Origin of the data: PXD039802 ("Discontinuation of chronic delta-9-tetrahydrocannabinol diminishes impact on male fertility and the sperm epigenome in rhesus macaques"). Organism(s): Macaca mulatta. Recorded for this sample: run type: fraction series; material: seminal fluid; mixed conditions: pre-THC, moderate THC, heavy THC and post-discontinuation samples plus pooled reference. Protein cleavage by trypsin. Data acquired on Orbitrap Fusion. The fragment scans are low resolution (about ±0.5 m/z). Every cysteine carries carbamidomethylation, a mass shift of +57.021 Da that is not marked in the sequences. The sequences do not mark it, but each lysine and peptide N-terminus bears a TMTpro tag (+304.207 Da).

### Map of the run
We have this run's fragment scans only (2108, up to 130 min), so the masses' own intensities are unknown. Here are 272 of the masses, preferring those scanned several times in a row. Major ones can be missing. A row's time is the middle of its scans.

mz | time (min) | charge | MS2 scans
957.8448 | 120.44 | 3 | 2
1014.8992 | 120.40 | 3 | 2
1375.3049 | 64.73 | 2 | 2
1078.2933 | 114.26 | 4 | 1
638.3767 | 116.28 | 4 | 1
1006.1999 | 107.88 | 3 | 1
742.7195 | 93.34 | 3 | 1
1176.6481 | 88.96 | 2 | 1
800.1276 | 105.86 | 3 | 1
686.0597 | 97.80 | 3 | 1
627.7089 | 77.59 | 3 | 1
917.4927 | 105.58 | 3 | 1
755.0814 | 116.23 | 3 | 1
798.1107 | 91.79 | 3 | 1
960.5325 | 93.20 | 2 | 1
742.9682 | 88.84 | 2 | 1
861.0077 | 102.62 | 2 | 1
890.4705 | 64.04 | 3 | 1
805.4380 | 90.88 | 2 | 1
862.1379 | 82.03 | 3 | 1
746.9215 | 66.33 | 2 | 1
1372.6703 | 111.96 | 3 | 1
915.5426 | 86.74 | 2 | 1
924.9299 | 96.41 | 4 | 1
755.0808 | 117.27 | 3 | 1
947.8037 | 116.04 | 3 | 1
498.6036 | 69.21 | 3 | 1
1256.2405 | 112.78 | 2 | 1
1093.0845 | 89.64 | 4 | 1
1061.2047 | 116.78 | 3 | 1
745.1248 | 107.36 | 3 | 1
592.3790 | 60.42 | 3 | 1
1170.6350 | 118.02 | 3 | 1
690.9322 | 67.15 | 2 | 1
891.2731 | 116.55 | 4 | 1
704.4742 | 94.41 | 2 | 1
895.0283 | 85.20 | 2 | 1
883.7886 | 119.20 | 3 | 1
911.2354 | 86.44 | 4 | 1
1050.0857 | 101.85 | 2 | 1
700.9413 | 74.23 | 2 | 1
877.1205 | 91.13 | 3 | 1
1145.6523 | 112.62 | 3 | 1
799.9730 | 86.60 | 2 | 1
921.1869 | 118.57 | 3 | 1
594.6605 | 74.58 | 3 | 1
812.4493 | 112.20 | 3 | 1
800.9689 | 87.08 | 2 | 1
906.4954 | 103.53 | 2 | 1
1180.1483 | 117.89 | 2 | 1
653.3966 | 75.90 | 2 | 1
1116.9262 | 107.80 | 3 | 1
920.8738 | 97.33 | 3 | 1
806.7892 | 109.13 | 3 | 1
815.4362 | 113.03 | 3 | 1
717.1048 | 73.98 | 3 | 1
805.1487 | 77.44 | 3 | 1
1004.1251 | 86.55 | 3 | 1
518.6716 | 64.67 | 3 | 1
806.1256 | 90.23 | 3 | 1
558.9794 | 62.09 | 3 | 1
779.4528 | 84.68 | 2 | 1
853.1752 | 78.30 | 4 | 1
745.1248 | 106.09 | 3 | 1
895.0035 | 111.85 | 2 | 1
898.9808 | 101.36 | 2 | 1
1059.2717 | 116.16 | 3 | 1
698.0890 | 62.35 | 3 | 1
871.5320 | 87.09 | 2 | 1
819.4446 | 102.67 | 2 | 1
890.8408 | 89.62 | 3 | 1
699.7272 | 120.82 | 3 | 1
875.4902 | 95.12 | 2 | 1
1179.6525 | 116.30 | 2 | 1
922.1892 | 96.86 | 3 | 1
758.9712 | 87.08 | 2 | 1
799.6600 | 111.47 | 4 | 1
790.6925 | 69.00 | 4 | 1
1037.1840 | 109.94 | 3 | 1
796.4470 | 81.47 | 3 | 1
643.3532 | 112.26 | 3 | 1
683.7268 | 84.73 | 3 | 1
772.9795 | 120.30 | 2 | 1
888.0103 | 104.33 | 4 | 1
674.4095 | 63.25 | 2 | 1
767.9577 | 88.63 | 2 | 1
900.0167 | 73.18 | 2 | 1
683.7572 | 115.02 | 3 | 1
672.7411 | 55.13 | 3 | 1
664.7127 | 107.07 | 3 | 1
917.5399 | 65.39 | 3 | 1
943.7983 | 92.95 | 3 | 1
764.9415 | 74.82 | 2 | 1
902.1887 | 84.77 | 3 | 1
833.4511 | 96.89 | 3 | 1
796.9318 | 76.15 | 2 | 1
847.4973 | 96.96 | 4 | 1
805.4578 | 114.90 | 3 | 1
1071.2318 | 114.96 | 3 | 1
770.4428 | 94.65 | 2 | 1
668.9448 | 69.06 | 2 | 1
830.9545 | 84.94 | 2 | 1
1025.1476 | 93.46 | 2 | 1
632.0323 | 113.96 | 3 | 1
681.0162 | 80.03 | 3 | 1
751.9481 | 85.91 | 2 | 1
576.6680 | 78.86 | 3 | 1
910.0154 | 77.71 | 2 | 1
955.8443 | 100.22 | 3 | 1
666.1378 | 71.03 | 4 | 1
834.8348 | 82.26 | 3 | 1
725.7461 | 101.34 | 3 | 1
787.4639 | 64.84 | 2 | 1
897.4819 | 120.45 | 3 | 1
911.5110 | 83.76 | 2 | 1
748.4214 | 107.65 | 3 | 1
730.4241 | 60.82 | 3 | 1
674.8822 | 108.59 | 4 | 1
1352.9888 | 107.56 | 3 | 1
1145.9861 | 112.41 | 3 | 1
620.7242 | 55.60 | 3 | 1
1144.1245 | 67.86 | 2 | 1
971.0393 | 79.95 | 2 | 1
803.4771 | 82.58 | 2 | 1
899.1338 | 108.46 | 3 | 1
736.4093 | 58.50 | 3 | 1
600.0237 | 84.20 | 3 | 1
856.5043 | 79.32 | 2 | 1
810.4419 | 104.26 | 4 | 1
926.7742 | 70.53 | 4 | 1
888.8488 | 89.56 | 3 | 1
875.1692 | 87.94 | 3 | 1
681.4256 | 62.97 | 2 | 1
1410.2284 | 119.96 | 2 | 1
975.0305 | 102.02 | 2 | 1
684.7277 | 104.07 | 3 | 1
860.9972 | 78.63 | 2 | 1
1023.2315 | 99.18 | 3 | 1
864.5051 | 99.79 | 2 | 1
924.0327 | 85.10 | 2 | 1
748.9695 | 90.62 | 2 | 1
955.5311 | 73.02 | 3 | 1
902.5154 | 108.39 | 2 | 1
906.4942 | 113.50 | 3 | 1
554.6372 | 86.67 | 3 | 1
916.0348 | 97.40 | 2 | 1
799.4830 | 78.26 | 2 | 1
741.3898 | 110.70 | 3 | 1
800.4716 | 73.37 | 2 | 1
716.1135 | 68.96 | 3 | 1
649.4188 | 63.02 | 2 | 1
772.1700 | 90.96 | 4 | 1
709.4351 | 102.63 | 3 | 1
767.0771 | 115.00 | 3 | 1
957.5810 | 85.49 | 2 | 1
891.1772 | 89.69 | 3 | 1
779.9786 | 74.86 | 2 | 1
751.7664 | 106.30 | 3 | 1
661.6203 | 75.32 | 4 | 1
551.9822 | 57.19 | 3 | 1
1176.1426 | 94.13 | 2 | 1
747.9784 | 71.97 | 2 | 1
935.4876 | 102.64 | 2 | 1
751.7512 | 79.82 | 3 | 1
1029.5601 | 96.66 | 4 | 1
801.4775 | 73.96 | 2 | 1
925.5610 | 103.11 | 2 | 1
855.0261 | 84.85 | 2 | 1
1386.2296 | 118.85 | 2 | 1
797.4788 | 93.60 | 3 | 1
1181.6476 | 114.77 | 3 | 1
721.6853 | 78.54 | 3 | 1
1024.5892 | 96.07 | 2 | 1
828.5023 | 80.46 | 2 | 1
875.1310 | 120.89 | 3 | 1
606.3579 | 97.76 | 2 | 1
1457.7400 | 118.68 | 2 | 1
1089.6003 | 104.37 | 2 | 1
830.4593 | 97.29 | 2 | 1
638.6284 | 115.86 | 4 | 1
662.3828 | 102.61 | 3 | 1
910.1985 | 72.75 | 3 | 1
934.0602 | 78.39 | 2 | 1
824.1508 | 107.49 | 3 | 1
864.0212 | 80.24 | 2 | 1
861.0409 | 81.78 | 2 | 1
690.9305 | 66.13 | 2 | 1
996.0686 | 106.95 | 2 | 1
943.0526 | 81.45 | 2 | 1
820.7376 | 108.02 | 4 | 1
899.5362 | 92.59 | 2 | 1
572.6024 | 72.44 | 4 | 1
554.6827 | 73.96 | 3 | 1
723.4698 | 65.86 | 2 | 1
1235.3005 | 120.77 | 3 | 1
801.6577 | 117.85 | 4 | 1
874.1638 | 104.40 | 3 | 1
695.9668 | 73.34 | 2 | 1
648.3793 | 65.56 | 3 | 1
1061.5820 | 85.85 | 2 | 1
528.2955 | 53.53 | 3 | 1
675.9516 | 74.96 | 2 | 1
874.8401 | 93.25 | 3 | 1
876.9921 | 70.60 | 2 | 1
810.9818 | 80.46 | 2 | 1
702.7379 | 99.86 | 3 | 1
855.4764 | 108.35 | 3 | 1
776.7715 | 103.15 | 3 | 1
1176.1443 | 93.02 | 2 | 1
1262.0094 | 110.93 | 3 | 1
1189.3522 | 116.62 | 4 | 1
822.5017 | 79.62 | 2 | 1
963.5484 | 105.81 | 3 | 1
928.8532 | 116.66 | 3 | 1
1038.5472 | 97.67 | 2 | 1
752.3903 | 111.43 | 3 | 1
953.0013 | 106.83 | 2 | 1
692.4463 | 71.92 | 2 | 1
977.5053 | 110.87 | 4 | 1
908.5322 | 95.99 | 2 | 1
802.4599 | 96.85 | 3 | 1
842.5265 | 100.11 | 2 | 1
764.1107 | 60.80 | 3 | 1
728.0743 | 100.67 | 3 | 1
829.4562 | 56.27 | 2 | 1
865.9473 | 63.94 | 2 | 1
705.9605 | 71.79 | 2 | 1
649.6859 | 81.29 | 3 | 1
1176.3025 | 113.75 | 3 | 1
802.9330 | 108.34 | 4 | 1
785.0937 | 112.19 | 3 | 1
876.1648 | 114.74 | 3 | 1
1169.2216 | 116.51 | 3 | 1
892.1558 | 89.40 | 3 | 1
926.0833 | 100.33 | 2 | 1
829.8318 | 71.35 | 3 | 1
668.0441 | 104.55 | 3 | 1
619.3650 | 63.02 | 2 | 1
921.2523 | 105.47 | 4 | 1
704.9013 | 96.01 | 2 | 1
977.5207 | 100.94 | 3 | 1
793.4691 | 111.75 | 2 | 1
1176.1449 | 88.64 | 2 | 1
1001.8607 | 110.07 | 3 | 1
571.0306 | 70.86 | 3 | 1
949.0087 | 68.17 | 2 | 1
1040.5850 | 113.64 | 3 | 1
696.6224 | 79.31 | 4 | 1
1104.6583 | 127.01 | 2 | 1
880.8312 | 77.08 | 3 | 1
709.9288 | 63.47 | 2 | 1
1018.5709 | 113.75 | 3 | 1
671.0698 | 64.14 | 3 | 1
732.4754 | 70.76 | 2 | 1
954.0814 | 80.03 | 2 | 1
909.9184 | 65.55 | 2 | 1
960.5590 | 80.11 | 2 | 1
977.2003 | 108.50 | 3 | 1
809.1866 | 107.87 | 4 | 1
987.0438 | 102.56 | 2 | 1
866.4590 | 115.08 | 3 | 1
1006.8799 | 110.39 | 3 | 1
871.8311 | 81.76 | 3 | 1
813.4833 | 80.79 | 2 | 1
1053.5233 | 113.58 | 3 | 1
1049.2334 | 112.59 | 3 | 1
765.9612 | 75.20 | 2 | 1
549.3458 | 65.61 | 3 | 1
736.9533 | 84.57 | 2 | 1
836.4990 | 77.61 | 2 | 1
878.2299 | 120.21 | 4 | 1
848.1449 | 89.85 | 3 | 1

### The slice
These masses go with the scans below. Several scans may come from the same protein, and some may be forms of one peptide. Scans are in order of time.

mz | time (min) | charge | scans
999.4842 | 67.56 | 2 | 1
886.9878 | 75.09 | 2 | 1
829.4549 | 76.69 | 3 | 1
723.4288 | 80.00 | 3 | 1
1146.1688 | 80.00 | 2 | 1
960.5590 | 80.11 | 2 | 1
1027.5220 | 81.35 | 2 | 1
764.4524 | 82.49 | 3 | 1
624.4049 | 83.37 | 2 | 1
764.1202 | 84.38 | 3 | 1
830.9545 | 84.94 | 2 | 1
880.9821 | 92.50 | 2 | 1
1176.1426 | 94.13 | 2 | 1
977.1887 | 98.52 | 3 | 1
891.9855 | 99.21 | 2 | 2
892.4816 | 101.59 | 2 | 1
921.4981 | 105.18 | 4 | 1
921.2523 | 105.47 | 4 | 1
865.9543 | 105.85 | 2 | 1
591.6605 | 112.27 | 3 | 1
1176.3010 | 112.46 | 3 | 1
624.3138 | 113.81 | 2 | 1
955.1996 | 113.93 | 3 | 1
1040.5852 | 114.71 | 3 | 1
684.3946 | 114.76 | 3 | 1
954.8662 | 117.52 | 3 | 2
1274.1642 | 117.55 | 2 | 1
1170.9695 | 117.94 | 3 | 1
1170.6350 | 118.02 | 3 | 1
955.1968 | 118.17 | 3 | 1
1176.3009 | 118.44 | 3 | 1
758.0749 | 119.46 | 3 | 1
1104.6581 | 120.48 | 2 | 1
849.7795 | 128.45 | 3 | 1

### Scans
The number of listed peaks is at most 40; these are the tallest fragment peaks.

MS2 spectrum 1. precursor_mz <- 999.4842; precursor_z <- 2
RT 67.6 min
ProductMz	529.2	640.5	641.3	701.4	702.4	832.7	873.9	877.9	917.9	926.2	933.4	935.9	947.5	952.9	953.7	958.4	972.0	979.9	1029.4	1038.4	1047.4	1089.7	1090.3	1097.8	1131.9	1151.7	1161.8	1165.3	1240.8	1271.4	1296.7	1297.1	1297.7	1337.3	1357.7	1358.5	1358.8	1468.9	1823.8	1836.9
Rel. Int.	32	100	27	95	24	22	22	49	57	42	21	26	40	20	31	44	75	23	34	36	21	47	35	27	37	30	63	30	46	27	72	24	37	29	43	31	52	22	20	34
Fragment ions: nothing assigned
Best match: unidentified

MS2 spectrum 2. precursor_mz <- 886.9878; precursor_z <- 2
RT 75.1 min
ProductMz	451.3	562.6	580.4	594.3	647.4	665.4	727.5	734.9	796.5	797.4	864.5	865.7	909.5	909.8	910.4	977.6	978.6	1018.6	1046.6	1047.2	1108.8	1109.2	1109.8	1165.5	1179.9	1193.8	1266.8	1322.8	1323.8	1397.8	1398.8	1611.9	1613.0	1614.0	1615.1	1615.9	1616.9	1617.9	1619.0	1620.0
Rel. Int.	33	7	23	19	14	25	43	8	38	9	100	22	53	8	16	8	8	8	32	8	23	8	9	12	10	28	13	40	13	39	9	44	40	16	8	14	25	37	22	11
Fragment ions:
| m/z | ion |
|---|---|
| 451.3 | y1 |
| 562.6 | y2-H2O |
| 580.4 | y2 |
| 594.3 | b3 |
| 647.4 | b4-H2O |
| 665.4 | b4 |
| 727.5 | y3 |
| 796.5 | b5 |
| 797.4 | b5 13C |
| 864.5 | y4 |
| 865.7 | y4 13C |
| 909.5 | b6 |
| 977.6 | y5 |
| 1018.6 | a7 |
| 1046.6 | b7 |
| 1108.8 | y6 |
| 1179.9 | y7 |
| 1193.8 | b8 |
| 1266.8 | y8 |
| 1322.8 | b9 |
| 1323.8 | b9 13C |
| 1397.8 | y9 |
| 1398.8 | y9 13C |
Best match: AMSAMIHFEK
ID confidence: 99%
From: Protein-glutamine gamma-glutamyltransferase 4 (TGM4, A0A5F8AHV0)

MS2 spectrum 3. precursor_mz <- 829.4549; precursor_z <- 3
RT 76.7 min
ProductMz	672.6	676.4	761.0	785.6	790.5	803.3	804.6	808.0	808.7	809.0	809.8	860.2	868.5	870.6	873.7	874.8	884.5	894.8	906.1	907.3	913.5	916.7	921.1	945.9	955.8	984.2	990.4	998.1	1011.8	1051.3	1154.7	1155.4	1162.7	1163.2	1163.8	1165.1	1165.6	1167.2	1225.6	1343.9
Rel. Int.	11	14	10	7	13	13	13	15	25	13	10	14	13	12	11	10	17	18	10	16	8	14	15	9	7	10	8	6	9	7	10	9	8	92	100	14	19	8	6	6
Fragment ions:
| m/z | ion |
|---|---|
| 672.6 | y10^2 |
| 676.4 | b4 |
| 906.1 | y13^2 |
| 955.8 | y14^2 |
| 984.2 | y15^2 |
| 1343.9 | y10 |
Best match: SQGVFCCGPSPLTAIRK
ID confidence: 90%
From: Protein-glutamine gamma-glutamyltransferase 4 (TGM4, A0A5F8AHV0)

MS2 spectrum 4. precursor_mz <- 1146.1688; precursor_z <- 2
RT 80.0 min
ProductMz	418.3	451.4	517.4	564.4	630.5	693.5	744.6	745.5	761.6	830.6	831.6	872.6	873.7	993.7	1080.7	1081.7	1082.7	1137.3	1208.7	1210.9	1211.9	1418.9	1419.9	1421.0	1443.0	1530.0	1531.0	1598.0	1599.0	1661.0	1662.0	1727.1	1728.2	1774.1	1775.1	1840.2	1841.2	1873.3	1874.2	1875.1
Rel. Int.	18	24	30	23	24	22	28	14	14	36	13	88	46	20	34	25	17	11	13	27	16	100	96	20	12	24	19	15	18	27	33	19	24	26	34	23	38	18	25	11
Fragment ions:
| m/z | ion |
|---|---|
| 418.3 | b1 |
| 451.4 | y1 |
| 517.4 | b2 |
| 564.4 | y2 |
| 630.5 | b3 |
| 693.5 | y3 |
| 744.6 | b4 |
| 745.5 | b4 13C |
| 830.6 | y4 |
| 831.6 | y4 13C |
| 872.6 | b5 |
| 873.7 | b5 13C |
| 993.7 | y5 |
| 1080.7 | y6 |
| 1081.7 | y6 13C |
| 1208.7 | y7 |
| 1210.9 | b8 |
| 1211.9 | b8 13C |
| 1418.9 | y9 |
| 1419.9 | y9 13C |
| 1443.0 | b10-H2O |
| 1530.0 | y10-NH3 |
| 1531.0 | y10-NH3 13C |
| 1598.0 | b11 |
| 1599.0 | b11 13C |
| 1661.0 | y11 |
| 1662.0 | y11 13C |
| 1727.1 | b12 |
| 1728.2 | b12 13C |
| 1774.1 | y12 |
| 1775.1 | y12 13C |
| 1840.2 | b13 |
| 1873.3 | y13 |
| 1874.2 | y13 13C |
Best match: LVLNQPLQSYHELK isolated at M+1
ID confidence: 85%
Competing matches: other [15%]
From: Protein-glutamine gamma-glutamyltransferase 4 (TGM4, A0A5F8AHV0)

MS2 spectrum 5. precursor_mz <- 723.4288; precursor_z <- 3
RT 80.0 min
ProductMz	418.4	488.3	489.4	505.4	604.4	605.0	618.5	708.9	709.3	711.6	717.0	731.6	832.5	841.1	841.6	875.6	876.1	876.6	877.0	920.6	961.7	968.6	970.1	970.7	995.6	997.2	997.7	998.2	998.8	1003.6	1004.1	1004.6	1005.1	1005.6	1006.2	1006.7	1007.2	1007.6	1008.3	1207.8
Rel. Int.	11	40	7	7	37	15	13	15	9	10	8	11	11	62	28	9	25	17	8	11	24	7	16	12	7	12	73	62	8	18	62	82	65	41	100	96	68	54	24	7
Fragment ions:
| m/z | ion |
|---|---|
| 418.4 | b1 |
| 488.3 | y4 |
| 489.4 | y4 13C |
| 505.4 | b2 |
| 604.4 | y8^2 |
| 618.5 | b3 |
| 731.6 | b4 |
| 832.5 | b5 or y12^2 |
| 841.1 | b10^2 |
| 876.1 | y13^2 |
| 920.6 | y5 |
| 961.7 | b6 |
| 997.7 | b13^2 |
| 1207.8 | y8 |
Best match: ISLLTESSLKPTDR
ID confidence: 99%
From: Protein-glutamine gamma-glutamyltransferase 4 (TGM4, A0A5F8AHV0)

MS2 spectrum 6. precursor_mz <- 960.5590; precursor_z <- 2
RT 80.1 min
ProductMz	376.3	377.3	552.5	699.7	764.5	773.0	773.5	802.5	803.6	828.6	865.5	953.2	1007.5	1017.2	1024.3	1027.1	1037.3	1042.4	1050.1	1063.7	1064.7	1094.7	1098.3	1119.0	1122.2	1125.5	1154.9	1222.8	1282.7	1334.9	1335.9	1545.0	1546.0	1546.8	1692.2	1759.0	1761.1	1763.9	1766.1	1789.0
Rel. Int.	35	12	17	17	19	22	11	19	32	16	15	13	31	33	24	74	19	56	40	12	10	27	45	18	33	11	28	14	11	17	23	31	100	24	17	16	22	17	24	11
Fragment ions:
| m/z | ion |
|---|---|
| 376.3 | b1 |
| 377.3 | b1 13C |
| 552.5 | y2 |
| 699.7 | b4 |
| 773.0 | y10^2 |
| 802.5 | y4 |
| 1119.0 | b7 |
| 1334.9 | y8 |
| 1545.0 | y10 |
Best match: APILQQYYSTK
ID confidence: 40%
Competing matches: other [60%]
From: Protein-glutamine gamma-glutamyltransferase 4 (TGM4, A0A5F8AHV0), if the peptide is right

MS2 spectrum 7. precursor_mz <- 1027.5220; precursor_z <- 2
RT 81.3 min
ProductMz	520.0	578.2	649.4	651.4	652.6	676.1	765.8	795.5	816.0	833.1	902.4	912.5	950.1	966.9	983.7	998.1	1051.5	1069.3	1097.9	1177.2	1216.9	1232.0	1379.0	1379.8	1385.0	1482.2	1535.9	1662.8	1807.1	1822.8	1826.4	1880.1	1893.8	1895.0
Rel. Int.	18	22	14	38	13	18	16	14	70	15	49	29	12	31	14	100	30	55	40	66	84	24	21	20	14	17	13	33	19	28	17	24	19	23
Fragment ions:
| m/z | ion |
|---|---|
| 795.5 | a5 |
| 983.7 | b6 |
| 1232.0 | y11 |
| 1379.0 | y12 |
| 1662.8 | y15 |
| 1880.1 | b15 |
Best match: SQGVFCCGPSPLTAIR
ID confidence: 99%
From: Protein-glutamine gamma-glutamyltransferase 4 (TGM4, A0A5F8AHV0)

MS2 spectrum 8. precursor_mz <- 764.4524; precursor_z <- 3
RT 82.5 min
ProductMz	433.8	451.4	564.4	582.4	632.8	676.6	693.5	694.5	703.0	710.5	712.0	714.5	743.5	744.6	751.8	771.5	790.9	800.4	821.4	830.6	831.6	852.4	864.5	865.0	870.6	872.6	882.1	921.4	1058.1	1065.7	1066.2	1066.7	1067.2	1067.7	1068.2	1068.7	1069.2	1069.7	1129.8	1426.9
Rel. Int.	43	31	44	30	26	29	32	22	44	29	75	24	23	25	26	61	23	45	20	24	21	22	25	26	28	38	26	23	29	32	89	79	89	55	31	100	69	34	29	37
Fragment ions:
| m/z | ion |
|---|---|
| 451.4 | y1 |
| 564.4 | y2 |
| 676.6 | y3-NH3 |
| 693.5 | y3 |
| 710.5 | y9^2 |
| 744.6 | b4 |
| 790.9 | b11-H2O^2 |
| 800.4 | b11^2 |
| 830.6 | y4 |
| 864.5 | b12^2 |
| 872.6 | b5 |
| 921.4 | b13^2 |
Best match: LVLNQPLQ[+0.9840]SYHELK
ID confidence: 75%
Competing matches: LVLNQPLQSYHELK isolated at M+1 [5%]; other [20%]
From: Protein-glutamine gamma-glutamyltransferase 4 (TGM4, A0A5F8AHV0), if the peptide is right

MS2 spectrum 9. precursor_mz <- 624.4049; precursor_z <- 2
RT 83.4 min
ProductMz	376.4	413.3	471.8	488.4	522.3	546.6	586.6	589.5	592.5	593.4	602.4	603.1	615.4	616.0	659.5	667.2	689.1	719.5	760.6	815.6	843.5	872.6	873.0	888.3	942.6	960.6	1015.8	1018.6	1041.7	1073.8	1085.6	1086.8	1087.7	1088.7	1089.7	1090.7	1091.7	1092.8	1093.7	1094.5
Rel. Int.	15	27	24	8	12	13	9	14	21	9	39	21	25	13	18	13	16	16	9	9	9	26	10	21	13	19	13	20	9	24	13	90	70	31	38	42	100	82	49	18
Fragment ions:
| m/z | ion |
|---|---|
| 376.4 | b1 |
| 488.4 | y4 |
| 589.5 | y5 |
| 615.4 | precursor-H2O^2 |
| 659.5 | b4 |
| 760.6 | b5 |
| 815.6 | y7 |
| 843.5 | b6-H2O |
| 872.6 | y8 |
| 942.6 | b7-H2O |
| 960.6 | b7 |
| 1073.8 | b8 |
Best match: AGILTTVLR
ID confidence: 99%
From: Protein-glutamine gamma-glutamyltransferase 4 (TGM4, A0A5F8AHV0)

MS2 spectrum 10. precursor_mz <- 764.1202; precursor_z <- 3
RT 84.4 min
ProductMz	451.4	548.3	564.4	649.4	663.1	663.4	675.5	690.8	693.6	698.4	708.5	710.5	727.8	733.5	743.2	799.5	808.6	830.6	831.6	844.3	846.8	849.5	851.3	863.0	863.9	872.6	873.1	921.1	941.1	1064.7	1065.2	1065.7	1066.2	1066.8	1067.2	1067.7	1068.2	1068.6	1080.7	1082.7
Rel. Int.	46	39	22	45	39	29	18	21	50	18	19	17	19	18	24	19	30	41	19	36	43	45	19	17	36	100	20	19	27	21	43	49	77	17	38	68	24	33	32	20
Fragment ions:
| m/z | ion |
|---|---|
| 451.4 | y1 |
| 564.4 | y2 |
| 649.4 | b9^2 |
| 675.5 | y3-H2O |
| 693.6 | y3 |
| 799.5 | b11^2 |
| 830.6 | y4 |
| 831.6 | y4 13C |
| 863.9 | b12^2 |
| 872.6 | b5 |
| 1064.7 | b7-H2O |
| 1080.7 | y6 |
| 1082.7 | b7 |
Best match: LVLNQPLQSYHELK
ID confidence: 99%
From: Protein-glutamine gamma-glutamyltransferase 4 (TGM4, A0A5F8AHV0)

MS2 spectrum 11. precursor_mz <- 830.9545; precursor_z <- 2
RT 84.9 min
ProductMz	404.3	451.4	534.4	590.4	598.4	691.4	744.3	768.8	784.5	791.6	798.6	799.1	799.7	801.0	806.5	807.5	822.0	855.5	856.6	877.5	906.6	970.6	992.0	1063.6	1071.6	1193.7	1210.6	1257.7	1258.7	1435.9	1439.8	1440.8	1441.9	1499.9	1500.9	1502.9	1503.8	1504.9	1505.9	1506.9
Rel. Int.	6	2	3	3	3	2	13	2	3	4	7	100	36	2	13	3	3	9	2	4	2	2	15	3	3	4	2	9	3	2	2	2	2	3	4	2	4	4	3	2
Fragment ions:
| m/z | ion |
|---|---|
| 404.3 | b1 |
| 451.4 | y1 |
| 590.4 | b2 |
| 598.4 | y2 |
| 691.4 | b3 |
| 784.5 | y3 |
| 806.5 | b4 |
| 807.5 | b4 13C |
| 822.0 | precursor-H2O^2 |
| 855.5 | y4 |
| 856.6 | y4 13C |
| 877.5 | b5 |
| 970.6 | y5 |
| 1063.6 | b6 |
| 1071.6 | y6 |
| 1210.6 | b7 |
| 1257.7 | y7 |
| 1258.7 | y7 13C |
Best match: VWTDAWM[+15.9949]K
ID confidence: 99%
From: Protein-glutamine gamma-glutamyltransferase 4 (TGM4, A0A5F8AHV0)

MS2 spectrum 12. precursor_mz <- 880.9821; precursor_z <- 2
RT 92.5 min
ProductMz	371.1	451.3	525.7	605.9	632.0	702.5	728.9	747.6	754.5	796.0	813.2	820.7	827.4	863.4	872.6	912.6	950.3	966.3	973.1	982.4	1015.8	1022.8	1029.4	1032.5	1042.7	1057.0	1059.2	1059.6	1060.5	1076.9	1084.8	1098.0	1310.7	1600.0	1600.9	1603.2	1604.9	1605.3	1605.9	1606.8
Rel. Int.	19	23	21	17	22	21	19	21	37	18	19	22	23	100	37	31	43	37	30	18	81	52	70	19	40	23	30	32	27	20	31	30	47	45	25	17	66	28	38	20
Fragment ions:
| m/z | ion |
|---|---|
| 451.3 | y1 |
| 702.5 | b3 |
| 912.6 | y5 |
| 1059.6 | y6 |
| 1060.5 | y6 13C |
| 1310.7 | b8 |
Best match: PWNFGQFEK
ID confidence: 40%
Competing matches: other [60%]
From: Protein-glutamine gamma-glutamyltransferase 4 (TGM4, A0A5F8AHV0), if the peptide is right

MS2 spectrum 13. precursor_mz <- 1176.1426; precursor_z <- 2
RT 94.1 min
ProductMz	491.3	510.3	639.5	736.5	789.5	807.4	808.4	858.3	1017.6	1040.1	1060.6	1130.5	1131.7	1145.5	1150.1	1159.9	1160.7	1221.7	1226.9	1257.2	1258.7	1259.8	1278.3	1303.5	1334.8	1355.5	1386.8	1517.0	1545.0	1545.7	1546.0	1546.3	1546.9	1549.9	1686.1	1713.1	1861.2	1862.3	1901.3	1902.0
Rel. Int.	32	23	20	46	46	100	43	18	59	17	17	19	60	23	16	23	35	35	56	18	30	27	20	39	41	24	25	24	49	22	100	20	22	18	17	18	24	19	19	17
Fragment ions:
| m/z | ion |
|---|---|
| 491.3 | b1 |
| 639.5 | y3 |
| 736.5 | b4 |
| 789.5 | b5-H2O |
| 807.4 | b5 |
| 808.4 | b5 13C |
| 1017.6 | b7 |
| 1130.5 | b8 |
| 1221.7 | y7 |
| 1258.7 | b9 |
| 1259.8 | b9 13C |
| 1334.8 | y8 |
| 1386.8 | b10 |
| 1545.0 | y10 |
| 1549.9 | b11 |
| 1713.1 | b12 |
| 1861.2 | y14 |
| 1862.3 | y14 13C |
| 1901.3 | b14 |
Best match: WTGSAPILQQYYSTK
ID confidence: 99%
From: Protein-glutamine gamma-glutamyltransferase 4 (TGM4, A0A5F8AHV0)

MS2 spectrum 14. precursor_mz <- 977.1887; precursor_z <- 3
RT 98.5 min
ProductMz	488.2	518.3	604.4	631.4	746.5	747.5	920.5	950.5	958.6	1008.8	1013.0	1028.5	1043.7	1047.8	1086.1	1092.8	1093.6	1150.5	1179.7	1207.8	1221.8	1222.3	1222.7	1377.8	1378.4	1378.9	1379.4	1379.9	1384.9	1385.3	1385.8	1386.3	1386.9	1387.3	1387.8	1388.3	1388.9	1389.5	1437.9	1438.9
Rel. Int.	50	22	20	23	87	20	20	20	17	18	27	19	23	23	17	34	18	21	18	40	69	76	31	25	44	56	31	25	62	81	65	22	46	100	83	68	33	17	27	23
Compared with scan 5, the neutral mass is about 761.28 Da heavier. Recurring here: that scan's y4, y5, y8 and y8^2. Moved by the same mass, divided by the ion's charge: that scan's b1 to 1179.7 (b7 here), b10^2 to 1221.8 (b16^2 here), b13^2 to 1378.4 (b19^2 here).
Fragment ions:
| m/z | ion |
|---|---|
| 488.2 | y4 |
| 518.3 | b2 |
| 604.4 | y8^2 |
| 631.4 | b3 |
| 746.5 | b4 |
| 747.5 | b4 13C |
| 920.5 | y5 |
| 1013.0 | y15^2 |
| 1092.8 | y16^2 |
| 1150.5 | y17^2 |
| 1179.7 | b7 |
| 1207.8 | y8 |
| 1221.8 | b16^2 |
| 1378.4 | b19^2 |
| 1437.9 | y10 |
| 1438.9 | y10 13C |
Best match: NVLDCCISLLTESSLKPTDR
ID confidence: 99%
From: Protein-glutamine gamma-glutamyltransferase 4 (TGM4, A0A5F8AHV0)

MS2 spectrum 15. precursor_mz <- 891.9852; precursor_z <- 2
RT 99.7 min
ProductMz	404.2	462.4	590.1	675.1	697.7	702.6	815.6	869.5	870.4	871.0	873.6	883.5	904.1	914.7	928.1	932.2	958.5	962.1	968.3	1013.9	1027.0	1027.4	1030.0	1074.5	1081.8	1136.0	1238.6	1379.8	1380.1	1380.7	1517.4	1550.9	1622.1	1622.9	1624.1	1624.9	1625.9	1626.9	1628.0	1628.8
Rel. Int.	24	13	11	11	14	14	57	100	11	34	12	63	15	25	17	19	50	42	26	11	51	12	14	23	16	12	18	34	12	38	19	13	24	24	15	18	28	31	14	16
Fragment ions:
| m/z | ion |
|---|---|
| 404.2 | b1 |
| 702.6 | b4 |
| 815.6 | b5 |
| 869.5 | y6 |
| 870.4 | y6 13C |
| 883.5 | precursor-H2O^2 |
| 914.7 | b6 |
| 968.3 | y7 |
| 1074.5 | b7 |
| 1081.8 | y8 |
| 1379.8 | y11 |
Best match: VGQLLVCNCIFR
ID confidence: 90%
From: Protein-glutamine gamma-glutamyltransferase 4 (TGM4, A0A5F8AHV0)

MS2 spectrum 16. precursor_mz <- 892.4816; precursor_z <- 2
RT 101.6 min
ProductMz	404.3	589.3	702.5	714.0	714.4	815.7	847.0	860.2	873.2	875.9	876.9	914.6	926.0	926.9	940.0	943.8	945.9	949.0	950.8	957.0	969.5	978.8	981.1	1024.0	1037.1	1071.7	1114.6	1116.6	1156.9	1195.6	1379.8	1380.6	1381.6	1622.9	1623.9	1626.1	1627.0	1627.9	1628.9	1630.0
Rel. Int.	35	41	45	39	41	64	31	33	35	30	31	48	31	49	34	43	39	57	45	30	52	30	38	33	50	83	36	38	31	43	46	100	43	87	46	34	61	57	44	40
Fragment ions:
| m/z | ion |
|---|---|
| 404.3 | b1 |
| 589.3 | b3 |
| 702.5 | b4 |
| 815.7 | b5 |
| 914.6 | b6 |
| 969.5 | y7 |
| 1195.6 | y9 |
| 1380.6 | y11 |
| 1381.6 | y11 13C |
Best match: VGQLLVCN[+0.9840]CIFR
ID confidence: 40%
Competing matches: other [60%]
From: Protein-glutamine gamma-glutamyltransferase 4 (TGM4, A0A5F8AHV0), if the peptide is right

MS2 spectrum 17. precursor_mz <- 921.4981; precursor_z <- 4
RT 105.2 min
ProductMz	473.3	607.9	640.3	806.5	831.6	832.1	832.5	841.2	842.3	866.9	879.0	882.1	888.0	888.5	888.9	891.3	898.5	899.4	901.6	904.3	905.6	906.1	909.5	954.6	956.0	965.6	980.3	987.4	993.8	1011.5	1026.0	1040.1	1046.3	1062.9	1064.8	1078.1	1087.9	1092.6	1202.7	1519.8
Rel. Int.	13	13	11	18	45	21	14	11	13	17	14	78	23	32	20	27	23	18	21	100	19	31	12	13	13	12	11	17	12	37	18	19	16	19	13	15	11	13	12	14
Fragment ions:
| m/z | ion |
|---|---|
| 640.3 | b8^2 |
| 831.6 | y12^2 |
| 879.0 | y13-H2O^2 |
| 888.5 | y13^2 |
| 898.5 | b13^2 |
| 980.3 | y15^2 |
| 1011.5 | b15^2 |
| 1040.1 | b16^2 |
| 1087.9 | b17-H2O^2 |
| 1202.7 | y19^2 |
Best match: EN[+0.9840]FLHM[+15.9949]SVQSDDALLGNPVNFTVILKR
ID confidence: 65%
Competing matches: ENFLHM[+15.9949]SVQ[+0.9840]SDDALLGNPVNFTVILKR [10%]; other [25%]
From: Protein-glutamine gamma-glutamyltransferase 4 (TGM4, A0A5F8AHV0), if the peptide is right

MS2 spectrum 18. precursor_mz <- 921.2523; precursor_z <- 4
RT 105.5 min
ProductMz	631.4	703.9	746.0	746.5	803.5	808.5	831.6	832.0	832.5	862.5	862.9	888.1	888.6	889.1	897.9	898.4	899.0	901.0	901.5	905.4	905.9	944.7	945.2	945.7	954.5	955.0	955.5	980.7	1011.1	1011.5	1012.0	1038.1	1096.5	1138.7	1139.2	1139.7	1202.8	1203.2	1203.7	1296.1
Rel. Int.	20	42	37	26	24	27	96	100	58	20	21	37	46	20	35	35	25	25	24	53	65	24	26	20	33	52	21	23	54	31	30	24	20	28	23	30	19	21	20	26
Fragment ions:
| m/z | ion |
|---|---|
| 703.9 | b9^2 |
| 746.0 | y10^2 |
| 808.5 | b4 |
| 831.6 | y12^2 |
| 862.5 | b12^2 |
| 888.1 | y13^2 |
| 897.9 | b13^2 |
| 944.7 | y14^2 |
| 954.5 | b14^2 |
| 1011.1 | b15^2 |
| 1096.5 | b17^2 |
| 1138.7 | y18^2 |
| 1203.2 | y19^2 |
| 1296.1 | y21^2 |
Best match: ENFLHM[+15.9949]SVQSDDALLGNPVNFTVILKR
ID confidence: 90%
From: Protein-glutamine gamma-glutamyltransferase 4 (TGM4, A0A5F8AHV0)

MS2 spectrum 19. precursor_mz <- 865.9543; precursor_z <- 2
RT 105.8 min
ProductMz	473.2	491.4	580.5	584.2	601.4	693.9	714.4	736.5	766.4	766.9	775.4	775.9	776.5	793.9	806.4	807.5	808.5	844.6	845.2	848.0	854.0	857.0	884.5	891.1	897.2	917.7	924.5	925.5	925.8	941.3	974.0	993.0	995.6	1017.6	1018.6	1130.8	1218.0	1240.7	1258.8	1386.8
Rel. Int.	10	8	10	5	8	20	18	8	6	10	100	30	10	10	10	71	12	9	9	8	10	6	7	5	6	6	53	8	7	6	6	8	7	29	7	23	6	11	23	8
Compared with scan 13, the neutral mass is about 620.38 Da lighter. The peaks in common include scan 13's b1, b4, b5, b7, b8, b9 and b10. Moved by the same mass: that scan's y7 to 601.4 (y4 here), y8 to 714.4 (y5 here), y10 to 924.5 (y7 here), y14 to 1240.7 (y11 here).
Fragment ions:
| m/z | ion |
|---|---|
| 473.2 | y3 |
| 491.4 | b1 |
| 584.2 | y4-NH3 |
| 601.4 | y4 |
| 714.4 | y5 |
| 736.5 | b4 |
| 807.5 | b5 |
| 808.5 | b5 13C |
| 857.0 | precursor-H2O^2 |
| 924.5 | y7 |
| 925.5 | y7 13C |
| 995.6 | y8 |
| 1017.6 | b7 |
| 1018.6 | b7 13C |
| 1130.8 | b8 |
| 1240.7 | y11 |
| 1258.8 | b9 |
| 1386.8 | b10 |
Best match: WTGSAPILQQYY
ID confidence: 99%
From: Protein-glutamine gamma-glutamyltransferase 4 (TGM4, A0A5F8AHV0)

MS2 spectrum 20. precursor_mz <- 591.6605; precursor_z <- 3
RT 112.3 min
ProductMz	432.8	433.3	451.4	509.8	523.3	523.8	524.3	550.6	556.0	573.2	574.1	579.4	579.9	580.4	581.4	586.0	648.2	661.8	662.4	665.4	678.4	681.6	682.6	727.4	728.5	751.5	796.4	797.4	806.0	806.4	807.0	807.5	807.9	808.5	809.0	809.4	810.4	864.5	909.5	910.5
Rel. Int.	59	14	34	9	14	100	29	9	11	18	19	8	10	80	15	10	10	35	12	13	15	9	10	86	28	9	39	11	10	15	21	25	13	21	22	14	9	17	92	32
Same neutral mass as scan 2, in a different charge state, but 37 min later. The peaks in common include scan 2's b4, b5, b6, y1, y2, y3 and y4.
Fragment ions:
| m/z | ion |
|---|---|
| 432.8 | y4^2 |
| 433.3 | y1-H2O |
| 451.4 | y1 |
| 523.8 | b7^2 |
| 580.4 | y2 |
| 581.4 | y2 13C |
| 661.8 | b9^2 |
| 665.4 | b4 |
| 727.4 | y3 |
| 728.5 | y3 13C |
| 796.4 | b5 |
| 797.4 | b5 13C |
| 864.5 | y4 |
| 909.5 | b6 |
| 910.5 | b6 13C |
Best match: AMSAMIHFEK
ID confidence: 99%
From: Protein-glutamine gamma-glutamyltransferase 4 (TGM4, A0A5F8AHV0)

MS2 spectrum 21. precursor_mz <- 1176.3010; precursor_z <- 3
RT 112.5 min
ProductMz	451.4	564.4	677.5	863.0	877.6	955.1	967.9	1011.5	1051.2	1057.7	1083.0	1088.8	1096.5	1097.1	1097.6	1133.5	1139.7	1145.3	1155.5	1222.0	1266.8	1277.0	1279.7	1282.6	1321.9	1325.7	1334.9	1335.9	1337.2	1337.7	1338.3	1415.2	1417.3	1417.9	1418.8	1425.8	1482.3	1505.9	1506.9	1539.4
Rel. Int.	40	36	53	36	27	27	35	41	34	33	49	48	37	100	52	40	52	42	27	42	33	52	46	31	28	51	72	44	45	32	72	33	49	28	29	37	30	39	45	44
Fragment ions:
| m/z | ion |
|---|---|
| 451.4 | y1 |
| 564.4 | y2 |
| 677.5 | y3 |
| 863.0 | b12^2 |
| 877.6 | y5 |
| 955.1 | b14^2 |
| 1011.5 | b15^2 |
| 1097.1 | b17^2 |
| 1279.7 | b8 |
| 1325.7 | b21^2 |
| 1334.9 | y9 |
| 1335.9 | y9 13C |
| 1425.8 | b23^2 |
| 1482.3 | b24^2 |
| 1505.9 | y11 |
| 1506.9 | y11 13C |
Best match: EN[+0.9840]FLHM[+15.9949]SVQSDDALLGNPVNFTVILK
ID confidence: 55%
Competing matches: ENFLHM[+15.9949]SVQ[+0.9840]SDDALLGNPVNFTVILK [25%]; other [20%]
From: Protein-glutamine gamma-glutamyltransferase 4 (TGM4, A0A5F8AHV0), if the peptide is right

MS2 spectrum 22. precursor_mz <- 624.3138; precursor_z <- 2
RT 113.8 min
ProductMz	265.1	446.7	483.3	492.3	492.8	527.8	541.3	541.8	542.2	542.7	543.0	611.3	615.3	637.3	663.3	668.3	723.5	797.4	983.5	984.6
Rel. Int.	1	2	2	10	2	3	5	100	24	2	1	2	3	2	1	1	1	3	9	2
Fragment ions:
| m/z | ion |
|---|---|
| 492.3 | b2-NH3 or b5^2 |
| 615.3 | precursor-H2O^2 |
| 797.4 | b4 |
| 983.5 | b5 |
| 984.6 | b5 13C |
Best match: FGQCWVF
ID confidence: 65%
Competing matches: other [35%]
From: Protein-glutamine gamma-glutamyltransferase 4 (TGM4, A0A5F8AHV0), if the peptide is right

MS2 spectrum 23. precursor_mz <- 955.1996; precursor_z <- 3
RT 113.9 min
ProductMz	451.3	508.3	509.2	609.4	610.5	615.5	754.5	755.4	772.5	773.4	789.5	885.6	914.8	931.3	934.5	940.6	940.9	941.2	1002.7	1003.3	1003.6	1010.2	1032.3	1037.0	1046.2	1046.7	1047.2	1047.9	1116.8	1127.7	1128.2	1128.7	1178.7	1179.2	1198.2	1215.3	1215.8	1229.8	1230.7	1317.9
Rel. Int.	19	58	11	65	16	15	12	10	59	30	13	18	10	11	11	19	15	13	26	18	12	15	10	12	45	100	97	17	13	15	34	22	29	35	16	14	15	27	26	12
Fragment ions:
| m/z | ion |
|---|---|
| 451.3 | y1 |
| 508.3 | y2 |
| 509.2 | y2 13C |
| 609.4 | y3 |
| 610.5 | y3 13C |
| 754.5 | y4-H2O |
| 772.5 | y4 |
| 773.4 | y4 13C |
| 789.5 | b5 |
| 885.6 | y5 |
| 1002.7 | b7 |
| 1046.7 | b17^2 |
| 1116.8 | b8 |
| 1127.7 | y7 |
| 1128.2 | b18^2 |
| 1178.7 | b19^2 |
| 1198.2 | b20-H2O^2 |
| 1229.8 | y20^2 or b9 |
Best match: TAALQNVNISGSFELQ[+0.9840]LYTGK
ID confidence: 50%
Competing matches: TAALQNVNISGSFELQLYTGK isolated at M+1 [40%]
From: Protein-glutamine gamma-glutamyltransferase 4 (TGM4, A0A5F8AHV0)

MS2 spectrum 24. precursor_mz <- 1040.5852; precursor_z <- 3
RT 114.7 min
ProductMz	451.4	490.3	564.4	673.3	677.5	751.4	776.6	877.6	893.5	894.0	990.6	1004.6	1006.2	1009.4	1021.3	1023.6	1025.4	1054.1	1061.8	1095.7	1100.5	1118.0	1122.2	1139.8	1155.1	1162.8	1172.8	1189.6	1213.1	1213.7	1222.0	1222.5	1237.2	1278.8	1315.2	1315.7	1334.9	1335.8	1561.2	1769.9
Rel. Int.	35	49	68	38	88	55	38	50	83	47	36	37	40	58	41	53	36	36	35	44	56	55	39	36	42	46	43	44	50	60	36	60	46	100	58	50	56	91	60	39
Fragment ions:
| m/z | ion |
|---|---|
| 451.4 | y1 |
| 564.4 | y2 |
| 677.5 | y3 |
| 751.4 | b11^2 |
| 776.6 | y4 |
| 877.6 | y5 |
| 893.5 | b14^2 |
| 1122.2 | b18^2 |
| 1172.8 | b19^2 |
| 1222.5 | b20^2 |
| 1278.8 | b21^2 |
| 1334.9 | y9 |
Best match: LHMSVQSDDALLGNPVNFTVILK
ID confidence: 90%
From: Protein-glutamine gamma-glutamyltransferase 4 (TGM4, A0A5F8AHV0)

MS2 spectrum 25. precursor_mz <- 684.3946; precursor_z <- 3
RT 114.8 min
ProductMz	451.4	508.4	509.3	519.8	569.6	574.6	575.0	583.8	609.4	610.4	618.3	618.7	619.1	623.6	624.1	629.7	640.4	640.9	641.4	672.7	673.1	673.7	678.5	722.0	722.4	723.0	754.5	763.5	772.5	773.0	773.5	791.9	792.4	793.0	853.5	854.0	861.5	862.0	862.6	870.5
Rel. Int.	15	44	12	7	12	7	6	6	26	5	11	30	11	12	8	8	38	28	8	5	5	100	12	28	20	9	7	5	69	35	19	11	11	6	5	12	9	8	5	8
Fragment ions:
| m/z | ion |
|---|---|
| 451.4 | y1 |
| 508.4 | y2 |
| 509.3 | y2 13C |
| 519.8 | b7^2 |
| 609.4 | y3 |
| 610.4 | y3 13C |
| 640.4 | b9^2 |
| 678.5 | precursor-H2O^3 |
| 722.0 | b10^2 |
| 754.5 | y4-H2O |
| 763.5 | b11-H2O^2 |
| 772.5 | y4 |
| 791.9 | b12-H2O^2 |
Best match: ISGSFELQLYTGK
ID confidence: 90%
From: Protein-glutamine gamma-glutamyltransferase 4 (TGM4, A0A5F8AHV0)

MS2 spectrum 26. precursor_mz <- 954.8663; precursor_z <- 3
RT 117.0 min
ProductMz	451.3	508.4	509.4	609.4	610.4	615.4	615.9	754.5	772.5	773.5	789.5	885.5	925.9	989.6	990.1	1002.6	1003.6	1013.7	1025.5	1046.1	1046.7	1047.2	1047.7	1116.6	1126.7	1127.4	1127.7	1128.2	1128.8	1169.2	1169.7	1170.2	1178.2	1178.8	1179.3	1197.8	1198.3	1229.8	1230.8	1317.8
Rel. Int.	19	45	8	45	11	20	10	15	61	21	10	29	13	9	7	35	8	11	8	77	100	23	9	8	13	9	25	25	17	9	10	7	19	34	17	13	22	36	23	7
Relative to scan 25, this peptide measures about 811.42 Da heavier. Recurring here: scan 25's y1, y2, y3 and y4. Moved by the same mass, divided by the ion's charge: that scan's b7^2 to 925.9 (b15^2 here), b9^2 to 1046.1 (b17^2 here), b10^2 to 1127.7 (b18^2 here).
Fragment ions:
| m/z | ion |
|---|---|
| 451.3 | y1 |
| 508.4 | y2 |
| 509.4 | y2 13C |
| 609.4 | y3 |
| 610.4 | y3 13C |
| 615.4 | b9^2 |
| 754.5 | y4-H2O |
| 772.5 | y4 |
| 773.5 | y4 13C |
| 789.5 | b5 |
| 885.5 | y5 |
| 925.9 | b15^2 |
| 989.6 | b16^2 |
| 1002.6 | b7 |
| 1003.6 | b7 13C |
| 1013.7 | y6 |
| 1046.1 | b17^2 |
| 1116.6 | b8 |
| 1126.7 | y7 |
| 1127.7 | b18^2 |
| 1169.2 | b19-H2O^2 |
| 1178.2 | b19^2 |
| 1197.8 | b20-H2O^2 |
Best match: TAALQNVNISGSFELQLYTGK
ID confidence: 99%
From: Protein-glutamine gamma-glutamyltransferase 4 (TGM4, A0A5F8AHV0)

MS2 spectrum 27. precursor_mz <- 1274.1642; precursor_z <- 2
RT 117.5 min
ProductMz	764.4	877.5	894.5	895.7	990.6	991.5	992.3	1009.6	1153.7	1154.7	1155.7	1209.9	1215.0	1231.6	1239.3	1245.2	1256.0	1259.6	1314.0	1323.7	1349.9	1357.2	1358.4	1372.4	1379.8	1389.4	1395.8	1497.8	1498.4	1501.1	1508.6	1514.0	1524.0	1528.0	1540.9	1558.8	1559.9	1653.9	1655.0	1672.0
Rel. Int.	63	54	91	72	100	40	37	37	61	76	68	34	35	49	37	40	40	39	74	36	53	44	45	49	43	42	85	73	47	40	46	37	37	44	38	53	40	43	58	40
Fragment ions:
| m/z | ion |
|---|---|
| 764.4 | b4 |
| 877.5 | b5 |
| 894.5 | y4 |
| 990.6 | b6 |
| 991.5 | b6 13C |
| 1153.7 | b7 |
| 1379.8 | b9 |
| 1653.9 | b11 |
Best match: SEENILYLLCNPWCK
ID confidence: 90%
From: Protein-glutamine gamma-glutamyltransferase 4 (TGM4, A0A5F8AHV0)

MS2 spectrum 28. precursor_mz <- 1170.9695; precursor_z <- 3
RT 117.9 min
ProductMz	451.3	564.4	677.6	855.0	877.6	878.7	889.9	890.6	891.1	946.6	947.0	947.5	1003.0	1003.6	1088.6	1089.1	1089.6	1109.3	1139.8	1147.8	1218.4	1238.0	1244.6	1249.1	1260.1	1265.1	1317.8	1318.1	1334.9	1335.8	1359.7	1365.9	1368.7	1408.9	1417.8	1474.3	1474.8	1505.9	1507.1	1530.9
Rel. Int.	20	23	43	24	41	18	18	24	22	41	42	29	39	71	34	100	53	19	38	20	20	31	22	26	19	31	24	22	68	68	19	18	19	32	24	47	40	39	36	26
Compared with scan 24, this peptide measures about 391.15 Da heavier. Shared peaks include scan 24's y1, y2, y3, y5 and y9. Shifted by that mass, divided by the ion's charge: scan 24's b11^2 to 947.0 (b14^2 here), b14^2 to 1089.1 (b17^2 here), b18^2 to 1317.8 (b21^2 here), b20^2 to 1417.8 (b23^2 here), b21^2 to 1474.3 (b24^2 here).
Fragment ions:
| m/z | ion |
|---|---|
| 451.3 | y1 |
| 564.4 | y2 |
| 677.6 | y3 |
| 855.0 | b12^2 |
| 877.6 | y5 |
| 878.7 | y5 13C |
| 890.6 | b13^2 |
| 946.6 | b5 |
| 947.0 | b14^2 |
| 1003.6 | b15^2 |
| 1089.1 | b17^2 |
| 1238.0 | y8 |
| 1244.6 | b20^2 |
| 1317.8 | b21^2 |
| 1334.9 | y9 |
| 1335.8 | y9 13C |
| 1417.8 | b23^2 |
| 1474.3 | b24^2 |
| 1505.9 | y11 |
| 1507.1 | y11 13C |
Best match: EN[+0.9840]FLHMSVQSDDALLGNPVNFTVILK
ID confidence: 55%
Competing matches: ENFLHMSVQ[+0.9840]SDDALLGNPVNFTVILK [15%]; ENFLHMSVQSDDALLGNPVN[+0.9840]FTVILK [10%]; other [20%]
From: Protein-glutamine gamma-glutamyltransferase 4 (TGM4, A0A5F8AHV0), if the peptide is right

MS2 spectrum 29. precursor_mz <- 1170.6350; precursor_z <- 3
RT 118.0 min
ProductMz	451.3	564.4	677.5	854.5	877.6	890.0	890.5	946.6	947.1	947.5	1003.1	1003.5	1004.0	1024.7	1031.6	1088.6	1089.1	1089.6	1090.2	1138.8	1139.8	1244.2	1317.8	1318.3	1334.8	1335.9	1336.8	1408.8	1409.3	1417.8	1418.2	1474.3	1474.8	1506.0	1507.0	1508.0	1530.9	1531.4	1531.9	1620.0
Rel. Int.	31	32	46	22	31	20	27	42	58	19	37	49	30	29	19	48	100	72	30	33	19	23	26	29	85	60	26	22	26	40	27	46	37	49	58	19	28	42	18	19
Compared with scan 24, this peptide measures about 390.15 Da heavier. The peaks in common include that scan's y1, y2, y3, y5 and y9. Shifted by that mass, divided by the ion's charge: that scan's b11^2 to 946.6 (b14^2 here), b14^2 to 1088.6 (b17^2 here).
Fragment ions:
| m/z | ion |
|---|---|
| 451.3 | y1 |
| 564.4 | y2 |
| 677.5 | y3 |
| 854.5 | b12^2 |
| 877.6 | y5 |
| 890.0 | b13^2 |
| 946.6 | b14^2 |
| 1003.1 | b15^2 |
| 1024.7 | y6 |
| 1031.6 | b16^2 |
| 1088.6 | b17^2 |
| 1138.8 | y7 |
| 1139.8 | y7 13C |
| 1334.8 | y9 |
| 1335.9 | y9 13C |
| 1506.0 | y11 |
Best match: ENFLHMSVQSDDALLGNPVNFTVILK
ID confidence: 90%
From: Protein-glutamine gamma-glutamyltransferase 4 (TGM4, A0A5F8AHV0)

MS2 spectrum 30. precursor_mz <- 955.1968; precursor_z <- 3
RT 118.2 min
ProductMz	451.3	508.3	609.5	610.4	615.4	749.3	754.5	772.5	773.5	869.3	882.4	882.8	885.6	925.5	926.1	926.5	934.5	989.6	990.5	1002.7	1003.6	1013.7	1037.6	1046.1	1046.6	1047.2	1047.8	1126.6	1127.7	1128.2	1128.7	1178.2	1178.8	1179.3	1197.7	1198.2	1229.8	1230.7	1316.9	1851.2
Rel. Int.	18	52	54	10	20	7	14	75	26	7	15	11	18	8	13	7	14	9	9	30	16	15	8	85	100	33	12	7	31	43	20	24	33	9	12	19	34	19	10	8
Fragment ions:
| m/z | ion |
|---|---|
| 451.3 | y1 |
| 508.3 | y2 |
| 609.5 | y3 |
| 610.4 | y3 13C |
| 615.4 | b9^2 |
| 754.5 | y4-H2O |
| 772.5 | y4 |
| 773.5 | y4 13C |
| 869.3 | b14^2 |
| 885.6 | y5 |
| 925.5 | b15^2 |
| 989.6 | b16^2 |
| 1002.7 | b7 |
| 1003.6 | b7 13C |
| 1013.7 | y6 |
| 1037.6 | y16^2 |
| 1046.1 | b17^2 |
| 1126.6 | y7 |
| 1127.7 | b18^2 |
| 1178.2 | b19^2 |
| 1197.7 | b20-H2O^2 |
| 1229.8 | b9 |
| 1230.7 | b9 13C |
| 1316.9 | b10 |
Best match: TAALQNVNISGSFELQLYTGK isolated at M+1
ID confidence: 65%
Competing matches: TAALQN[+0.9840]VNISGSFELQLYTGK [5%]; TAALQ[+0.9840]NVNISGSFELQLYTGK [5%]; other [25%]
From: Protein-glutamine gamma-glutamyltransferase 4 (TGM4, A0A5F8AHV0), if the peptide is right

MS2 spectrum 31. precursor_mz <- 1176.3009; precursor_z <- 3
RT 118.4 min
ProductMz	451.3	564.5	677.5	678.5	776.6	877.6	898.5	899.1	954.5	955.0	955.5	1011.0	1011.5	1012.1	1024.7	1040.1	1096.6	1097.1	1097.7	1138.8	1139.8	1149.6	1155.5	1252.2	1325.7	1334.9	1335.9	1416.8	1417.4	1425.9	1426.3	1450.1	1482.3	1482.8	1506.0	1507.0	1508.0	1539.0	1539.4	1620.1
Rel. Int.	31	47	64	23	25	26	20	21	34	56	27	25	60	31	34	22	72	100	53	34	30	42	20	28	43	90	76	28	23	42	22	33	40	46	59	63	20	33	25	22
Fragment ions:
| m/z | ion |
|---|---|
| 451.3 | y1 |
| 564.5 | y2 |
| 677.5 | y3 |
| 678.5 | y3 13C |
| 776.6 | y4 |
| 877.6 | y5 |
| 898.5 | b13^2 |
| 955.0 | b14^2 |
| 1011.5 | b15^2 |
| 1024.7 | y6 |
| 1040.1 | b16^2 |
| 1097.1 | b17^2 |
| 1138.8 | y7 |
| 1139.8 | y7 13C |
| 1252.2 | b20^2 |
| 1325.7 | b21^2 |
| 1334.9 | y9 |
| 1335.9 | y9 13C |
| 1416.8 | y23^2 or b23-H2O^2 |
| 1425.9 | b23^2 |
| 1482.3 | b24^2 |
| 1506.0 | y11 |
| 1507.0 | y11 13C |
| 1539.0 | b25^2 |
Best match: ENFLHM[+15.9949]SVQ[+0.9840]SDDALLGNPVNFTVILK
ID confidence: 45%
Competing matches: EN[+0.9840]FLHM[+15.9949]SVQSDDALLGNPVNFTVILK [40%]; other [15%]
From: Protein-glutamine gamma-glutamyltransferase 4 (TGM4, A0A5F8AHV0)

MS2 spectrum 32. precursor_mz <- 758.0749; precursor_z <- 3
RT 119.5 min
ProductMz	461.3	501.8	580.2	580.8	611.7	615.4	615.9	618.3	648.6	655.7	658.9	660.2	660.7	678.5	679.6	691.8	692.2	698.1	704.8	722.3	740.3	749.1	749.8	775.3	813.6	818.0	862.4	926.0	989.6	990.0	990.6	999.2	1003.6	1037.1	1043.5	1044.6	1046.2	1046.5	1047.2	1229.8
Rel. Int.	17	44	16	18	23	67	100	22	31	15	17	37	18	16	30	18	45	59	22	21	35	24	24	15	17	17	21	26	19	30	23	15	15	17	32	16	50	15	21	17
Against scan 26, this peptide measures about 590.37 Da lighter. Recurring here: scan 26's b9^2, b15^2, b16^2 and b17^2.
Fragment ions:
| m/z | ion |
|---|---|
| 501.8 | b7^2 |
| 615.4 | b9^2 |
| 658.9 | b10^2 |
| 678.5 | b11-H2O^2 |
| 926.0 | b15^2 |
| 990.0 | b16^2 |
| 1037.1 | b17-H2O^2 |
| 1043.5 | y9 |
| 1044.6 | y9 13C |
| 1046.2 | b17^2 |
| 1229.8 | b9 |
Best match: TAALQNVNISGSFELQLY
ID confidence: 60%
Competing matches: other [40%]
From: Protein-glutamine gamma-glutamyltransferase 4 (TGM4, A0A5F8AHV0), if the peptide is right

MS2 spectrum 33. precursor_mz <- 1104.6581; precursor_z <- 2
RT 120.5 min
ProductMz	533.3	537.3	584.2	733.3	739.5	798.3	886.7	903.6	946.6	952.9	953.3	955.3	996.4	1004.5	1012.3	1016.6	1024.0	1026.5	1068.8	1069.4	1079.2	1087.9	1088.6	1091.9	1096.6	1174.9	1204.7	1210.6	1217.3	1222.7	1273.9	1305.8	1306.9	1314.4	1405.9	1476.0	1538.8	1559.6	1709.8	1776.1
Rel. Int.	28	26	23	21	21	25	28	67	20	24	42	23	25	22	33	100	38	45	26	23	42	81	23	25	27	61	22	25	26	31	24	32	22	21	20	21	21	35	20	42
Fragment ions:
| m/z | ion |
|---|---|
| 533.3 | b2 |
| 733.3 | b4 |
| 903.6 | b6 |
| 1004.5 | b7 |
| 1016.6 | y7 |
| 1096.6 | precursor-NH3^2 |
| 1204.7 | y9 |
| 1305.8 | y10 |
| 1306.9 | y10 13C |
| 1476.0 | y12 |
Best match: EVTVAVTSTPNAILGK
ID confidence: 90%
From: Protein-glutamine gamma-glutamyltransferase 4 (TGM4, A0A5F8AHV0)

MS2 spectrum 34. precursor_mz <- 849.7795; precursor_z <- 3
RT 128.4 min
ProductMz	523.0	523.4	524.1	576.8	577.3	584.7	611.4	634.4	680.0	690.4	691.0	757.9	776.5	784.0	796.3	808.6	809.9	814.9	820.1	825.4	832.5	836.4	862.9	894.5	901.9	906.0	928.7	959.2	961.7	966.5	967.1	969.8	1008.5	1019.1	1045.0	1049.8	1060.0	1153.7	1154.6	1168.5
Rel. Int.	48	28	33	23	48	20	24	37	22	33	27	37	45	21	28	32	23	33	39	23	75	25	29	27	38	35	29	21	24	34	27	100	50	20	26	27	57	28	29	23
Fragment ions:
| m/z | ion |
|---|---|
| 577.3 | b7^2 |
| 611.4 | y2 |
| 690.4 | b9^2 |
| 836.4 | y10^2 |
| 894.5 | y4 |
| 1008.5 | y5 |
| 1153.7 | b7 |
| 1168.5 | y6 |
Best match: SEENILYLLCNPWCK
ID confidence: 90%
From: Protein-glutamine gamma-glutamyltransferase 4 (TGM4, A0A5F8AHV0)

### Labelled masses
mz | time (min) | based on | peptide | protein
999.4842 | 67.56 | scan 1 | unknown | -
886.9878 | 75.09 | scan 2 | AMSAMIHFEK | TGM4
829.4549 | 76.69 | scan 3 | SQGVFCCGPSPLTAIRK | TGM4
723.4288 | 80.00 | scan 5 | ISLLTESSLKPTDR | TGM4
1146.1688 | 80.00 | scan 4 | LVLNQPLQSYHELK isolated at M+1 | TGM4
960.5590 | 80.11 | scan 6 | APILQQYYSTK (only a guess) | TGM4, if the peptide is right
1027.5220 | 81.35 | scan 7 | SQGVFCCGPSPLTAIR | TGM4
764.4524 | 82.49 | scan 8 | LVLNQPLQ[+0.9840]SYHELK (uncertain) | TGM4, if the peptide is right
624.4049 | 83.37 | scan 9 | AGILTTVLR | TGM4
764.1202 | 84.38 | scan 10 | LVLNQPLQSYHELK | TGM4
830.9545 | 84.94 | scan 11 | VWTDAWM[+15.9949]K | TGM4
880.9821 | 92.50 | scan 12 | PWNFGQFEK (only a guess) | TGM4, if the peptide is right
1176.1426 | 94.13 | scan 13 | WTGSAPILQQYYSTK | TGM4
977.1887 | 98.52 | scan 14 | NVLDCCISLLTESSLKPTDR | TGM4
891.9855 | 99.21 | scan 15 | VGQLLVCNCIFR | TGM4
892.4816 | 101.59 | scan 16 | VGQLLVCN[+0.9840]CIFR (only a guess) | TGM4, if the peptide is right
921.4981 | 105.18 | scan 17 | EN[+0.9840]FLHM[+15.9949]SVQSDDALLGNPVNFTVILKR (uncertain) | TGM4, if the peptide is right
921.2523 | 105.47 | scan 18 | ENFLHM[+15.9949]SVQSDDALLGNPVNFTVILKR | TGM4
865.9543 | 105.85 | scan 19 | WTGSAPILQQYY | TGM4
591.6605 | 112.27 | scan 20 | AMSAMIHFEK | TGM4
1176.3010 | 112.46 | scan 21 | EN[+0.9840]FLHM[+15.9949]SVQSDDALLGNPVNFTVILK (uncertain) | TGM4, if the peptide is right
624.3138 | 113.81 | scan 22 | FGQCWVF (uncertain) | TGM4, if the peptide is right
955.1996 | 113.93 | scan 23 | TAALQNVNISGSFELQ[+0.9840]LYTGK (modification uncertain) | TGM4
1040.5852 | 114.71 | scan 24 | LHMSVQSDDALLGNPVNFTVILK | TGM4
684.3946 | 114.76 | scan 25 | ISGSFELQLYTGK | TGM4
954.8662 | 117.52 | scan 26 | TAALQNVNISGSFELQLYTGK | TGM4
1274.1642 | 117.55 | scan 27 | SEENILYLLCNPWCK | TGM4
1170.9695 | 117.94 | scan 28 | EN[+0.9840]FLHMSVQSDDALLGNPVNFTVILK (uncertain) | TGM4, if the peptide is right
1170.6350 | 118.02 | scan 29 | ENFLHMSVQSDDALLGNPVNFTVILK | TGM4
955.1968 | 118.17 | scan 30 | TAALQNVNISGSFELQLYTGK isolated at M+1 (uncertain) | TGM4, if the peptide is right
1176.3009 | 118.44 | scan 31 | ENFLHM[+15.9949]SVQ[+0.9840]SDDALLGNPVNFTVILK (site uncertain) | TGM4
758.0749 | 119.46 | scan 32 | TAALQNVNISGSFELQLY (uncertain) | TGM4, if the peptide is right
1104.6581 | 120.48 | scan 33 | EVTVAVTSTPNAILGK | TGM4
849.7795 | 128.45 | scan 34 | SEENILYLLCNPWCK | TGM4

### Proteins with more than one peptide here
- Scans 2, 3, 4, 5, 7, 9, 10, 11, 13, 14, 15, 18, 19, 20, 23, 24, 25, 26, 27, 29, 31, 33 and 34: 18 peptides of Protein-glutamine gamma-glutamyltransferase 4 (TGM4, A0A5F8AHV0). These scans cover residues 46-59, 100-115, 129-143, 187-206, 215-224, 246-260, 272-280, 328-335, 357-373, 470-496, 498-518 and 599-610 of its 684 residues. Scans 6, 8, 12, 16, 17, 21, 22, 28, 30 and 32 may belong here too.